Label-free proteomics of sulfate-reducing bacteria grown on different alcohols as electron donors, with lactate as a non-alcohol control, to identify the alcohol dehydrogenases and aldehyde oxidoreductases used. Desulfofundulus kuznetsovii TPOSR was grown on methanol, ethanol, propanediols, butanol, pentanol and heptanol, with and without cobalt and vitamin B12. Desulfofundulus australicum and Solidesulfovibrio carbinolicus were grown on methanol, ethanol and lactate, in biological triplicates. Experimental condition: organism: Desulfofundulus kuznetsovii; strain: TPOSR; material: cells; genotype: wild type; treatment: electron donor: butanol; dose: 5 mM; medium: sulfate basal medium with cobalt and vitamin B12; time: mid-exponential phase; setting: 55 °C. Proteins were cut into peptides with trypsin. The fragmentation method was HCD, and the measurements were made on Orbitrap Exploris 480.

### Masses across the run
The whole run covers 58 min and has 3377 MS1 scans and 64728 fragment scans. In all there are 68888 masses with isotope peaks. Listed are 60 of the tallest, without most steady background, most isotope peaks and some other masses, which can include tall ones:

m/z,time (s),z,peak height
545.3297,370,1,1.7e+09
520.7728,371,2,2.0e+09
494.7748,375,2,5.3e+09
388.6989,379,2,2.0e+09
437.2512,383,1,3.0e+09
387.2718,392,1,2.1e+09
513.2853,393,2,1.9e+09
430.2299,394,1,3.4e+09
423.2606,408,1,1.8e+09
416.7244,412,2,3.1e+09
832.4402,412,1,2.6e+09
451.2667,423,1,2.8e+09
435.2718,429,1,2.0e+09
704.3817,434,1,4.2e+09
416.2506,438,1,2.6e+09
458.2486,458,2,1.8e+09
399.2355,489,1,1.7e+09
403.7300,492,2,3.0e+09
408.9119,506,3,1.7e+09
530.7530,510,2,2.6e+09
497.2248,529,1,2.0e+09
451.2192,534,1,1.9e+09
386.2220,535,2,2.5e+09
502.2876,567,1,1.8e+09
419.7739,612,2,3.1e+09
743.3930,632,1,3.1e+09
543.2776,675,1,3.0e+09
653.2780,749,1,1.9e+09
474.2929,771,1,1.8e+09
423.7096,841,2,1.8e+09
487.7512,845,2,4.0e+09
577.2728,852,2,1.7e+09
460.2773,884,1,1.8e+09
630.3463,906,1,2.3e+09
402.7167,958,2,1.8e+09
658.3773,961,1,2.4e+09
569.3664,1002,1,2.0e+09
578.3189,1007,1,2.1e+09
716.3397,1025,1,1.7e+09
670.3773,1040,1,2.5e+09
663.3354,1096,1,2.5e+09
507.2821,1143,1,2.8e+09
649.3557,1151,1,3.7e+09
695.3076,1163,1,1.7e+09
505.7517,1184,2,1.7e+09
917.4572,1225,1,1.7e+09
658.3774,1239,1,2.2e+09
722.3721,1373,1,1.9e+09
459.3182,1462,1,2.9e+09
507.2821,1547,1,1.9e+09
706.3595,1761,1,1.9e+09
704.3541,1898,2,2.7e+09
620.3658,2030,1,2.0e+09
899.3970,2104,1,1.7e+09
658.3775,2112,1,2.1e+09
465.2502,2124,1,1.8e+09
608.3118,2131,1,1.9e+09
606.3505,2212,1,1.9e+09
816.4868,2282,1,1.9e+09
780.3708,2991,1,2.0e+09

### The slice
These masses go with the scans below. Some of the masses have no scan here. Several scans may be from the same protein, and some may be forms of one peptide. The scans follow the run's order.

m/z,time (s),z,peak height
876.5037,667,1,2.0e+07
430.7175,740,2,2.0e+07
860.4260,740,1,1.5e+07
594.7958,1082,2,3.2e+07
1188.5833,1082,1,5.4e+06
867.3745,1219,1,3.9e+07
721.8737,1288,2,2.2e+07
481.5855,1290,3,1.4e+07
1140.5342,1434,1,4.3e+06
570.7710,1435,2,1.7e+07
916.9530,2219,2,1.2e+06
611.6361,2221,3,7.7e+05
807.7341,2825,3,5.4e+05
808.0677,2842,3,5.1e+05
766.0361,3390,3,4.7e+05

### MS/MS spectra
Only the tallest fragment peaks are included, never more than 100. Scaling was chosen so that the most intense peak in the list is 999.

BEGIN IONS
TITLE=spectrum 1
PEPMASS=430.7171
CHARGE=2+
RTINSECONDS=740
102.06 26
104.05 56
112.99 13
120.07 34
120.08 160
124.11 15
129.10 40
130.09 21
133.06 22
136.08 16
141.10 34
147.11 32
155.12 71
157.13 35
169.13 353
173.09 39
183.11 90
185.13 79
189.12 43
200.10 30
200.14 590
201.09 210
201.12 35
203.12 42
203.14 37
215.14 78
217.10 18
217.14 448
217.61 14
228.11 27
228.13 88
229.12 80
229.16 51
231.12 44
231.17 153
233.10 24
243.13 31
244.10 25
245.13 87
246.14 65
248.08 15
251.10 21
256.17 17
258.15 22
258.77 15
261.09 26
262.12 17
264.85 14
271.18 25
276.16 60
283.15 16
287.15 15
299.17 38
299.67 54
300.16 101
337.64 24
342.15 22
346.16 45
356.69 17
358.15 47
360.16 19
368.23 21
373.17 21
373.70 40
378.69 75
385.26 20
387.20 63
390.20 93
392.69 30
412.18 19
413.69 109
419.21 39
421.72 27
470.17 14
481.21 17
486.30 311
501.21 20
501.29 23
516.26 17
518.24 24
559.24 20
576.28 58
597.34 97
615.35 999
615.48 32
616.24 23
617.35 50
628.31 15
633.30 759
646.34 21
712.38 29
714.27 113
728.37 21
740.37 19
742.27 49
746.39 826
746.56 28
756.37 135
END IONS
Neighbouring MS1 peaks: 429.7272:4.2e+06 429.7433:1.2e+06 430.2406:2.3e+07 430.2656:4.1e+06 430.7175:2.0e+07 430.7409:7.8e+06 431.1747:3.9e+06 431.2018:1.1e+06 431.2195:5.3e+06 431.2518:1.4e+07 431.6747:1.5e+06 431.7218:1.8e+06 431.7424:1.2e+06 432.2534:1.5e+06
Candidate sequences:
  NIGWNEK (prob. 0.95)
Annotated peaks: 102.06: imm. E, 129.10: y1-H2O, 130.09: y1-NH3, 147.11: y1, 200.14: a2, 228.13: b2, 258.15: y2-H2O, 276.16: y2, 358.15: int(GWN), 373.17: y3-NH3, 373.70: y6(2+), 390.20: y3, 421.72: prec-H2O(2+), 576.28: y4, 633.30: y5, 728.37: y6-H2O, 746.39: y6

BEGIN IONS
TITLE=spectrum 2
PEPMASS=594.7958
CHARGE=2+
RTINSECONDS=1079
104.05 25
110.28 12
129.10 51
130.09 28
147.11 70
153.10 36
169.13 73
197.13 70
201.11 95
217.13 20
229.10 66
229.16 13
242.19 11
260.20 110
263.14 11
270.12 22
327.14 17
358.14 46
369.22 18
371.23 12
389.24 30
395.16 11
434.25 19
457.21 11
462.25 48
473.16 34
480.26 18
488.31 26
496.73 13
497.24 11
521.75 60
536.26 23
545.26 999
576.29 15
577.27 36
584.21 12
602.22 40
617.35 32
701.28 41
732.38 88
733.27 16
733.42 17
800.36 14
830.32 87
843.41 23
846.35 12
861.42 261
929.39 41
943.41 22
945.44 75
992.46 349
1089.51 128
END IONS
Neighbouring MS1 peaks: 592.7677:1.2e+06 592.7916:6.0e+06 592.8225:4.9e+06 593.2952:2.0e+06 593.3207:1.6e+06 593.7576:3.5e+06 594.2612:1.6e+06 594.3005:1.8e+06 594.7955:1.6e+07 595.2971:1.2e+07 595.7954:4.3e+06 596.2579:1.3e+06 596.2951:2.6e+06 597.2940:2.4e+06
Candidate sequences:
  VPMEDEVEIK (prob. 0.99)
Annotated peaks: 104.05: imm. M, 129.10: y1-H2O, 130.09: y1-NH3, 147.11: y1, 169.13: a2, 197.13: b2, 201.11: int(PM-CO), 229.10: int(PM), 242.19: y2-H2O, 260.20: y2, 358.14: int(PME), 371.23: y3-H2O, 389.24: y3, 457.21: b4, 488.31: y4, 496.73: y8(2+), 536.26: y9-H2O(2+), 545.26: y9(2+), 602.22: int(PMEDE), 617.35: y5, 701.28: b6, 732.38: y6, 800.36: b7, 843.41: y7-H2O, 861.42: y7, 929.39: b8, 992.46: y8, 1089.51: y9

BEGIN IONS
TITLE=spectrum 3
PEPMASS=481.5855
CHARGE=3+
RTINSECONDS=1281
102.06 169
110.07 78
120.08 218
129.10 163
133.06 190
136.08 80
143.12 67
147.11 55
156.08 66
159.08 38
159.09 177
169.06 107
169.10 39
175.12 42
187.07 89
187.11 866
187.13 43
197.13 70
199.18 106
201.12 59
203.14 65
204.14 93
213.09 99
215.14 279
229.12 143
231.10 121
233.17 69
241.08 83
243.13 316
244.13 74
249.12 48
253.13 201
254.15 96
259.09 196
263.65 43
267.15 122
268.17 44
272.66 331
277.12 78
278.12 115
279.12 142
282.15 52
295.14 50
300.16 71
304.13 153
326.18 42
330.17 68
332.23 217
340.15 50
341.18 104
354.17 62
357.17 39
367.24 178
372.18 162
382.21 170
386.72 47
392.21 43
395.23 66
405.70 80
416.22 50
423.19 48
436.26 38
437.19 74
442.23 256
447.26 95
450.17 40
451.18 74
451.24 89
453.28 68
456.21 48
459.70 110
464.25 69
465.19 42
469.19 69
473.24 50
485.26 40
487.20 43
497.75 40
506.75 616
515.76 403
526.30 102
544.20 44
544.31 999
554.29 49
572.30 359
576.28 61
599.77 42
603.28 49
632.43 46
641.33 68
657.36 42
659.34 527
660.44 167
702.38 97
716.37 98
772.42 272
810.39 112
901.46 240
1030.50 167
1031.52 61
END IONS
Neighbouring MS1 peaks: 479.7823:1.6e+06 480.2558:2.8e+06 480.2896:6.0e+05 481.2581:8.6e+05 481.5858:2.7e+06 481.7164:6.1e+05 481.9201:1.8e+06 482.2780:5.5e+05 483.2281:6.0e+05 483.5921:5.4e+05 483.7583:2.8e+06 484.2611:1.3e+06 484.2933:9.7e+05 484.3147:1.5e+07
Candidate sequences:
  EGIIEEIDPDKGK (prob. 0.99)
Annotated peaks: 102.06: a1, 129.10: y1-H2O, 147.11: y1, 159.08: a2, 169.06: b2-H2O, 187.07: b2, 187.11: y2-NH3, 201.12: int(ID-CO), 204.14: y2, 213.09: int(DP), 215.14: int(IE-CO), 229.12: int(ID), 231.10: int(EE-CO), 241.08: int(EE-H2O), 243.13: int(IE), 244.13: int(DK), 259.09: int(EE), 263.65: y5-H2O(2+), 272.66: y5(2+), 282.15: b3-H2O, 300.16: b3, 326.18: int(IDP), 330.17: y6(2+), 332.23: y3, 341.18: int(PDK), 354.17: int(IEE-H2O), 372.18: int(IEE), 386.72: y7(2+), 395.23: b4-H2O, 442.23: y8-H2O(2+), 447.26: y4, 451.24: y8(2+), 456.21: int(DPDK), 485.26: int(IIEE), 487.20: int(EEID), 506.75: y9-H2O(2+), 515.76: y9(2+), 526.30: y5-H2O, 544.31: y5, 572.30: y10(2+), 641.33: y6-H2O, 657.36: y12(2+), 659.34: y6, 772.42: y7, 901.46: y8, 1030.50: y9

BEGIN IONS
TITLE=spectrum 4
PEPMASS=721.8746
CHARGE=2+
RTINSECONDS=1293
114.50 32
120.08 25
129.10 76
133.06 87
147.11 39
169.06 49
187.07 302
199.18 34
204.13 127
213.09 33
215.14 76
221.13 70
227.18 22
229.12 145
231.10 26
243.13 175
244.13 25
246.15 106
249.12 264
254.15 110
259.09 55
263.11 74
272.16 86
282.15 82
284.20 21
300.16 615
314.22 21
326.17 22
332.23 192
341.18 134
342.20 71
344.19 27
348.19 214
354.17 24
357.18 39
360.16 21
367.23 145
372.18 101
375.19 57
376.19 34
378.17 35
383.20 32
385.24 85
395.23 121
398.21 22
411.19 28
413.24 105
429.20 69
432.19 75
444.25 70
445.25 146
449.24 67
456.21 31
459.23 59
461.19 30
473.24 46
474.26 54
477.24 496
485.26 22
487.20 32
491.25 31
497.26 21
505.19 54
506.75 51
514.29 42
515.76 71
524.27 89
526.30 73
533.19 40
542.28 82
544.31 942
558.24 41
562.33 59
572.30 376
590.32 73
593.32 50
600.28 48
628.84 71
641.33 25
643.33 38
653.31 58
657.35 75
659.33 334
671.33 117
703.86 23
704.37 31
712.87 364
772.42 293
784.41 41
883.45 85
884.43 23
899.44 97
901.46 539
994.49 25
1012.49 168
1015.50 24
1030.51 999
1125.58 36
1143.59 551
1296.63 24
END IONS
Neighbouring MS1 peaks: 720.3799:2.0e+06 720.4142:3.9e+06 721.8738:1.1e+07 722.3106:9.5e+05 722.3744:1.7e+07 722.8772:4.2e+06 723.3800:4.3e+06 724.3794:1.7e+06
The same neutral mass as scan 3, at another charge and at about the same time. The peaks in common include that scan's y5, y6, y7, y8, y9, y9(2+), y10(2+) and y12(2+).
Candidate sequences:
  EGIIEEIDPDKGK (prob. 0.99)
Annotated peaks: 129.10: y1-H2O, 147.11: y1, 169.06: b2-H2O, 187.07: b2, 199.18: int(II-CO), 204.13: y2, 213.09: int(DP), 215.14: int(IE-CO), 227.18: int(II), 229.12: int(ID), 231.10: int(EE-CO), 243.13: int(IE), 244.13: int(DK), 259.09: int(EE), 272.16: a3, 282.15: b3-H2O, 284.20: int(GII), 300.16: b3, 314.22: y3-H2O, 326.17: int(IDP), 332.23: y3, 341.18: int(PDK), 354.17: int(IEE-H2O), 372.18: int(IEE), 385.24: a4, 395.23: b4-H2O, 398.21: int(PDKG), 413.24: b4, 456.21: int(DPDK), 485.26: int(IIEE), 487.20: int(EEID), 506.75: y9-H2O(2+), 514.29: a5, 515.76: y9(2+), 524.27: b5-H2O, 526.30: y5-H2O, 542.28: b5, 544.31: y5, 572.30: y10(2+), 628.84: y11(2+), 641.33: y6-H2O, 653.31: b6-H2O, 657.35: y12(2+), 659.33: y6, 671.33: b6, 712.87: prec-H2O(2+), 772.42: y7, 784.41: b7, 883.45: y8-H2O, 899.44: b8, 901.46: y8, 1012.49: y9-H2O, 1030.51: y9, 1125.58: y10-H2O, 1143.59: y10, 1296.63: b12

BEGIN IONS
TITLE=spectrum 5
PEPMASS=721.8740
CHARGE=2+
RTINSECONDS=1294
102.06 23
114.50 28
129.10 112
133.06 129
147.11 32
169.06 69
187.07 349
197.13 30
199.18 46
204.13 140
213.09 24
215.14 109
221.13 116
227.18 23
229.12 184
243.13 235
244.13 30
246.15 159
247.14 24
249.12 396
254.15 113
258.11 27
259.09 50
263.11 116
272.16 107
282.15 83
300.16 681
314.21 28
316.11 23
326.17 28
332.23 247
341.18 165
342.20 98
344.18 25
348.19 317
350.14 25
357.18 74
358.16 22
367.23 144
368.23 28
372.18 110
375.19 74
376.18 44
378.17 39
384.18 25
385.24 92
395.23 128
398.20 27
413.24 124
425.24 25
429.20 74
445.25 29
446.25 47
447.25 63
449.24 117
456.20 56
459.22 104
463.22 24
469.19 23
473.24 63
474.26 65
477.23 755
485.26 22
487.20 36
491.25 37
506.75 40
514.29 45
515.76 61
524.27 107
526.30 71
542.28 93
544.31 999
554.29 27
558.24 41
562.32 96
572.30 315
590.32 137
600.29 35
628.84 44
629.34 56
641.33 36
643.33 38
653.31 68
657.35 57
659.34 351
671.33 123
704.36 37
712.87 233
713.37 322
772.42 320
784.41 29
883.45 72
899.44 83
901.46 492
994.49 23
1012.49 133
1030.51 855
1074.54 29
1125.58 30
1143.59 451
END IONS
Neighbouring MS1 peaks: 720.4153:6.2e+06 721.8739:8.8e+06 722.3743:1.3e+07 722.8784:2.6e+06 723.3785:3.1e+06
The same precursor as scan 4 and at about the same time. The peaks in common include that scan's y7, y8, y9, y9(2+), y10, y10(2+), y11(2+) and y12(2+).
Candidate sequences:
  EGIIEEIDPDKGK (prob. 0.99)
Annotated peaks: 102.06: a1, 129.10: y1-H2O, 147.11: y1, 169.06: b2-H2O, 187.07: b2, 199.18: int(II-CO), 204.13: y2, 213.09: int(DP), 215.14: int(IE-CO), 227.18: int(II), 229.12: int(ID), 243.13: int(IE), 259.09: int(EE), 272.16: a3, 282.15: b3-H2O, 300.16: b3, 326.17: int(IDP), 332.23: y3, 341.18: int(PDK), 358.16: int(EID), 372.18: int(IEE), 385.24: a4, 395.23: b4-H2O, 398.20: int(PDKG), 413.24: b4, 447.25: y4, 487.20: int(EEID), 506.75: y9-H2O(2+), 514.29: a5, 515.76: y9(2+), 524.27: b5-H2O, 526.30: y5-H2O, 542.28: b5, 544.31: y5, 572.30: y10(2+), 628.84: y11(2+), 629.34: y11(2+)+i, 641.33: y6-H2O, 643.33: a6, 653.31: b6-H2O, 657.35: y12(2+), 659.34: y6, 671.33: b6, 712.87: prec-H2O(2+), 713.37: prec-H2O(2+)+i, 772.42: y7, 784.41: b7, 883.45: y8-H2O, 899.44: b8, 901.46: y8, 1012.49: y9-H2O, 1030.51: y9, 1125.58: y10-H2O, 1143.59: y10

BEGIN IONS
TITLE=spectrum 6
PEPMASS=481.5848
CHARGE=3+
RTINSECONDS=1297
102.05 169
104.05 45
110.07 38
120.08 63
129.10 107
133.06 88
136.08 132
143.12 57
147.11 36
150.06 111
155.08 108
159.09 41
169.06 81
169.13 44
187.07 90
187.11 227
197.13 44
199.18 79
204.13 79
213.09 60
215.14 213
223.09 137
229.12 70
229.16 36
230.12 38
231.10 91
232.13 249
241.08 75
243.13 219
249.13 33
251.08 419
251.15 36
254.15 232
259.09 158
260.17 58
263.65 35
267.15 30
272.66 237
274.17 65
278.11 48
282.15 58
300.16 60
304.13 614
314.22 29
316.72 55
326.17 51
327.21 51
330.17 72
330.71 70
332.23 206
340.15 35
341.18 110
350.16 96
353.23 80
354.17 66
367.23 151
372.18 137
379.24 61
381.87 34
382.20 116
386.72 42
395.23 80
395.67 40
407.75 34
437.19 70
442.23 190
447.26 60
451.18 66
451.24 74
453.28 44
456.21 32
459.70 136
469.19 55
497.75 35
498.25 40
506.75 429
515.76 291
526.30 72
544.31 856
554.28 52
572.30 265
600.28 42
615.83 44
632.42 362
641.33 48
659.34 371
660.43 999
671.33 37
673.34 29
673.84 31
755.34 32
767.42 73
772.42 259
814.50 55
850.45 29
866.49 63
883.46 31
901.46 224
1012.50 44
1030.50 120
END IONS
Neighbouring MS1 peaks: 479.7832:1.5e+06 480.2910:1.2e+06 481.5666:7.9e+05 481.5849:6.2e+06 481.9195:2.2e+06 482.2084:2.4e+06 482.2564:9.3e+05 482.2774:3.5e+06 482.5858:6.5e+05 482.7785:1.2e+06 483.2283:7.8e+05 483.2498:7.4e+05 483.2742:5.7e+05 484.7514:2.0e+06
Same neutral mass as scan 5, in a different charge state and at about the same time. Shared peaks include scan 5's y4, y5, y6, y7, y8, y9, y9(2+) and y10(2+).
Candidate sequences:
  EGIIEEIDPDKGK (prob. 0.99)
Annotated peaks: 102.05: a1, 129.10: y1-H2O, 147.11: y1, 169.06: b2-H2O, 187.07: b2, 187.11: y2-NH3, 204.13: y2, 263.65: y5-H2O(2+), 272.66: y5(2+), 282.15: b3-H2O, 300.16: b3, 314.22: y3-H2O, 326.17: int(IDP), 330.17: y6(2+), 332.23: y3, 341.18: int(PDK), 354.17: int(IEE-H2O), 372.18: int(IEE), 381.87: y10(3+), 386.72: y7(2+), 395.23: b4-H2O, 442.23: y8-H2O(2+), 447.26: y4, 451.24: y8(2+), 456.21: int(DPDK), 506.75: y9-H2O(2+), 515.76: y9(2+), 526.30: y5-H2O, 544.31: y5, 572.30: y10(2+), 641.33: y6-H2O, 659.34: y6, 671.33: b6, 772.42: y7, 883.46: y8-H2O, 901.46: y8, 1012.50: y9-H2O, 1030.50: y9

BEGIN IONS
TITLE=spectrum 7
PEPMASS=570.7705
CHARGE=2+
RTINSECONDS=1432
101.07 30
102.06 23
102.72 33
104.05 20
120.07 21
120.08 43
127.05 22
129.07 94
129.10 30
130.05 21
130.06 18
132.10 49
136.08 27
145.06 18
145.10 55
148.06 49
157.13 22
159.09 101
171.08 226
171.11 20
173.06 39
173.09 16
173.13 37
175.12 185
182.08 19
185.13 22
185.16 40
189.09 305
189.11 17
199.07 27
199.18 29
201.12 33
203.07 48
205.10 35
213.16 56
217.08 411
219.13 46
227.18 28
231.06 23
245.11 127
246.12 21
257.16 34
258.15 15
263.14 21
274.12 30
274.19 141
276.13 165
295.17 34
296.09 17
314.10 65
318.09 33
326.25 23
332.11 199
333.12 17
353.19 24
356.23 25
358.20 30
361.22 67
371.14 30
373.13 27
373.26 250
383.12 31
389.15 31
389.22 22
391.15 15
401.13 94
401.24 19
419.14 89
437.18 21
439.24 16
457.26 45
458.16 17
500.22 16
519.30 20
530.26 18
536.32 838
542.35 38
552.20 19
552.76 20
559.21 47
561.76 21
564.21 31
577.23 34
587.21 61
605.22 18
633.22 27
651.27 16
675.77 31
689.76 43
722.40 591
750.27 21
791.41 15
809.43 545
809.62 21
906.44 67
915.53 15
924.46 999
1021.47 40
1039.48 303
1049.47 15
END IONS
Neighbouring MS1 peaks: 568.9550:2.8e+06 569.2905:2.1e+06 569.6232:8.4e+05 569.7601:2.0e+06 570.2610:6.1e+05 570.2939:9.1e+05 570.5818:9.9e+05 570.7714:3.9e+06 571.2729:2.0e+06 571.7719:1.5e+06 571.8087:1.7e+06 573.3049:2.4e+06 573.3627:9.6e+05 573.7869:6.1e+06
Candidate sequences:
  TDDSWYVVR (prob. 0.99)
Annotated peaks: 136.08: imm. Y, 159.09: imm. W, 175.12: y1, 189.09: a2, 199.07: b2-H2O, 203.07: int(DS), 217.08: b2, 231.06: int(DD), 246.12: int(SW-CO), 257.16: y2-NH3, 263.14: int(YV), 274.12: int(SW), 274.19: y2, 314.10: b3-H2O, 318.09: int(DDS), 332.11: b3, 353.19: y5-NH3(2+), 356.23: y3-NH3, 371.14: int(DSW-H2O), 373.26: y3, 389.15: int(DSW), 391.15: a4, 401.13: b4-H2O, 419.14: b4, 437.18: int(SWY), 519.30: y4-NH3, 536.32: y4, 561.76: prec-H2O(2+), 577.23: a5, 587.21: b5-H2O, 605.22: b5, 722.40: y5, 750.27: b6-H2O, 791.41: y6-H2O, 809.43: y6, 906.44: y7-H2O, 924.46: y7, 1021.47: y8-H2O, 1039.48: y8

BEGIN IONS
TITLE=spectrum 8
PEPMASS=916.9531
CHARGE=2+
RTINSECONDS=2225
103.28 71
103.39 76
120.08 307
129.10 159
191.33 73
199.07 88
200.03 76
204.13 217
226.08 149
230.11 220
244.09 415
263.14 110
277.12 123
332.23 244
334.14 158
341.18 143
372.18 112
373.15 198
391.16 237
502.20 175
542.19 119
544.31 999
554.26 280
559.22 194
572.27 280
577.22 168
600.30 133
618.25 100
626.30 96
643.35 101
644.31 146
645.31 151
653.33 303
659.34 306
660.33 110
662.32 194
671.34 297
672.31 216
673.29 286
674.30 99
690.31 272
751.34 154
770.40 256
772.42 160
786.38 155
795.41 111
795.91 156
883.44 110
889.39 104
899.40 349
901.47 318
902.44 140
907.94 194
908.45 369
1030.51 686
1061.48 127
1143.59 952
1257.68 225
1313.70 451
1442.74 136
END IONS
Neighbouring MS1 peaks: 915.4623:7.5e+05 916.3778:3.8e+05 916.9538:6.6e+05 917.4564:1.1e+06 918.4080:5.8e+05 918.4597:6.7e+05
Against scan 3, this peptide measures about 390.16 Da heavier. Recurring here: scan 3's y2, y3, y5, y6, y7, y8 and y9. Moved by the same mass: scan 3's b2 to 577.22 (b5 here), b3 to 690.31 (b6 here).
Candidate sequences:
  ENFEGIIEEIDPDKGK (prob. 0.99)
Annotated peaks: 120.08: imm. F, 129.10: y1-H2O, 204.13: y2, 226.08: b2-H2O, 244.09: b2, 277.12: int(FE), 332.23: y3, 334.14: int(FEG), 341.18: int(PDK), 372.18: int(IEE), 373.15: b3-H2O, 391.16: b3, 502.20: b4-H2O, 544.31: y5, 559.22: b5-H2O, 577.22: b5, 659.34: y6, 672.31: b6-H2O, 673.29: b6-NH3, 690.31: b6, 772.42: y7, 795.41: y14(2+), 795.91: y14(2+)+i, 901.47: y8, 907.94: prec-H2O(2+), 908.45: prec-H2O(2+)+i, 1030.51: y9, 1061.48: b9, 1143.59: y10, 1313.70: y12, 1442.74: y13

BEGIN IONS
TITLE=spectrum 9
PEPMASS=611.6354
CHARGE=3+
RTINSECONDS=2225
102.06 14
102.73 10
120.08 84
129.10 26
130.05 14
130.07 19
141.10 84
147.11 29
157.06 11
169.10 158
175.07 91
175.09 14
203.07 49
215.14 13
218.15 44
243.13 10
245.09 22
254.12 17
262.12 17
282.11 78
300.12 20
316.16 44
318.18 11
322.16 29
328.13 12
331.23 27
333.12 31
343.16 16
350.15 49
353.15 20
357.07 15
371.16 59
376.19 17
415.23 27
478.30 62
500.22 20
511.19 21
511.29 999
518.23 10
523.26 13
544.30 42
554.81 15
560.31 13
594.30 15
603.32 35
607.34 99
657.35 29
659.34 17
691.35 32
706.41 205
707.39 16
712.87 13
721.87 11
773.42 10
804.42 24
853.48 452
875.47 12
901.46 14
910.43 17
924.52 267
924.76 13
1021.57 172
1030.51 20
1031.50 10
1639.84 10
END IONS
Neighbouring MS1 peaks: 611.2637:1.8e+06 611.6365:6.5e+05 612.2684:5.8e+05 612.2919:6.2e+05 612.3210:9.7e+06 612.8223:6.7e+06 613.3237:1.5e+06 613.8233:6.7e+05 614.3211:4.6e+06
The same neutral mass as scan 8, in a different charge state and at about the same time. Recurring here: scan 8's y6, y8 and y9.
Candidate sequences:
  ENFEGIIEEIDPDKGK (prob. 0.90)
Annotated peaks: 102.06: a1, 120.08: imm. F, 129.10: y1-H2O, 147.11: y1, 657.35: y12(2+), 659.34: y6, 712.87: y13-H2O(2+), 721.87: y13(2+), 901.46: y8, 1030.51: y9

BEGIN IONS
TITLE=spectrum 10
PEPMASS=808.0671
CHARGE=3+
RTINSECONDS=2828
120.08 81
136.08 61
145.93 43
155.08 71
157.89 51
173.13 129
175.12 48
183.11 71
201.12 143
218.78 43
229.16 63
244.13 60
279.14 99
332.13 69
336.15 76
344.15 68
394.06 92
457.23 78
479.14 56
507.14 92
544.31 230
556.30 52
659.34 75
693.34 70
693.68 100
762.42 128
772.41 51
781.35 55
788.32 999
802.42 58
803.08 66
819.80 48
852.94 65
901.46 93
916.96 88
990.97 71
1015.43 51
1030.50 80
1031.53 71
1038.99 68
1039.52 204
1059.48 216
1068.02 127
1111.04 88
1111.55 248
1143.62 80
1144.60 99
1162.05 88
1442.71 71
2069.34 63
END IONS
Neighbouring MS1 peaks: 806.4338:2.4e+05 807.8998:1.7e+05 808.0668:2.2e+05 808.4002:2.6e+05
Against scan 8, the neutral mass is about 589.29 Da heavier. Shared peaks include scan 8's y5, y6, y7, y8, y9 and y13.
Candidate sequences:
  VTSGPFEN[Deamidated]FEGIIEEIDPDKGK (prob. 0.70)
  VTSGPFENFEGIIEEIDPDKGK at M+1 (prob. 0.05)
  something else (prob. 0.25)
Either deamidation, or the instrument picked a heavier isotope.
Annotated peaks for the first candidate: 120.08: imm. F, 173.13: a2, 183.11: b2-H2O, 201.12: b2, 544.31: y5, 659.34: y6, 772.41: y7, 901.46: y8, 990.97: y17(2+), 1030.50: y9, 1039.52: y18(2+), 1059.48: y19-NH3(2+), 1068.02: y19(2+), 1111.55: y20(2+), 1162.05: y21(2+), 1442.71: y13

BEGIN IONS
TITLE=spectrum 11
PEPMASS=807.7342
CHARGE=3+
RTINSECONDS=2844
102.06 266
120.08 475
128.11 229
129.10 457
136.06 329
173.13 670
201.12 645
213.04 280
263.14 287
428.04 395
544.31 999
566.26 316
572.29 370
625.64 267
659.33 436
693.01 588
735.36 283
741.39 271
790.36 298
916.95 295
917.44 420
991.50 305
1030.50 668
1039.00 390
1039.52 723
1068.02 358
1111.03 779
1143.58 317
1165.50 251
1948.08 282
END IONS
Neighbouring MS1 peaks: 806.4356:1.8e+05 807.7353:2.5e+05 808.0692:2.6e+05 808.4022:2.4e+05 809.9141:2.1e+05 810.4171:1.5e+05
Compared with scan 8, the neutral mass is about 588.29 Da heavier. Shared peaks include that scan's y5, y6, y9 and y10. Shifted by that mass: scan 8's b5 to 1165.50 (b11 here).
Candidate sequences:
  VTSGPFENFEGIIEEIDPDKGK (prob. 0.90)
Annotated peaks: 102.06: imm. E, 120.08: imm. F, 129.10: y1-H2O, 173.13: a2, 201.12: b2, 544.31: y5, 572.29: y10(2+), 659.33: y6, 916.95: y16(2+), 1030.50: y9, 1039.00: y18(2+), 1111.03: y20(2+), 1143.58: y10, 1165.50: b11

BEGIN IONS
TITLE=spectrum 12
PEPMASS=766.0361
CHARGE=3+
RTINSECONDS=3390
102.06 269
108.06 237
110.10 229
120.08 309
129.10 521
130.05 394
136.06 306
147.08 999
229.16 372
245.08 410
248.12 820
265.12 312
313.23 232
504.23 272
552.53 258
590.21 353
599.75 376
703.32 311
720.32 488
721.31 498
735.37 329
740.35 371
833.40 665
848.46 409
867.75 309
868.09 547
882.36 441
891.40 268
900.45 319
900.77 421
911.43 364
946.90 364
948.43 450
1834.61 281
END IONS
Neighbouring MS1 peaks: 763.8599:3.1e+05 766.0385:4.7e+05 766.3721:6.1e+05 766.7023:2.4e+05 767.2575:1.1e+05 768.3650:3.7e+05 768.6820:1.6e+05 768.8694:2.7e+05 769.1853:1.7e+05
Candidate sequences:
  EYADEILGGLEEELDKIMTQ (prob. 0.90)
Annotated peaks: 102.06: a1, 130.05: y1-NH3, 147.08: y1, 245.08: int(DE), 248.12: y2, 265.12: a2, 590.21: b5-H2O, 721.31: b6, 735.37: y6, 848.46: y7, 900.45: y16-H2O(2+), 948.43: b9

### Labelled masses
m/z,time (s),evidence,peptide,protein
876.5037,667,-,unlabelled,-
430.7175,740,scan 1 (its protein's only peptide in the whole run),NIGWNEK,Copper amine oxidase N-terminal domain-containing protein (A0A1M4XXR1) (rests on one peptide)
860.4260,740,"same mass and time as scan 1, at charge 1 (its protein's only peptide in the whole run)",NIGWNEK,Copper amine oxidase N-terminal domain-containing protein (A0A1M4XXR1) (rests on one peptide)
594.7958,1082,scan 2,VPMEDEVEIK,nusG
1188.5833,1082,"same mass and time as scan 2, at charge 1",VPMEDEVEIK,nusG
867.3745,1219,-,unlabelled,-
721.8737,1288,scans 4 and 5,EGIIEEIDPDKGK,nusG
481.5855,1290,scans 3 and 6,EGIIEEIDPDKGK,nusG
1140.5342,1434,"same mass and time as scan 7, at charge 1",TDDSWYVVR,nusG
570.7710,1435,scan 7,TDDSWYVVR,nusG
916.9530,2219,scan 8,ENFEGIIEEIDPDKGK,nusG
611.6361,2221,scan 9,ENFEGIIEEIDPDKGK,nusG
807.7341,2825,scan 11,VTSGPFENFEGIIEEIDPDKGK,nusG
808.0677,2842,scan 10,VTSGPFEN[Deamidated]FEGIIEEIDPDKGK (uncertain),"nusG, if the peptide is right"
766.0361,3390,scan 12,EYADEILGGLEEELDKIMTQ,ATPase (A0A1M6KGH9)

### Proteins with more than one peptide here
- Scans 2, 3, 4, 5, 6, 7, 8, 9 and 11: 5 peptides of Transcription termination/antitermination protein NusG (nusG, A0A1M6LZQ8, Desulfofundulus thermosubterraneus). These scans cover residues 44-53, 76-84 and 133-154 of its 178 residues. Scan 10 may belong here too.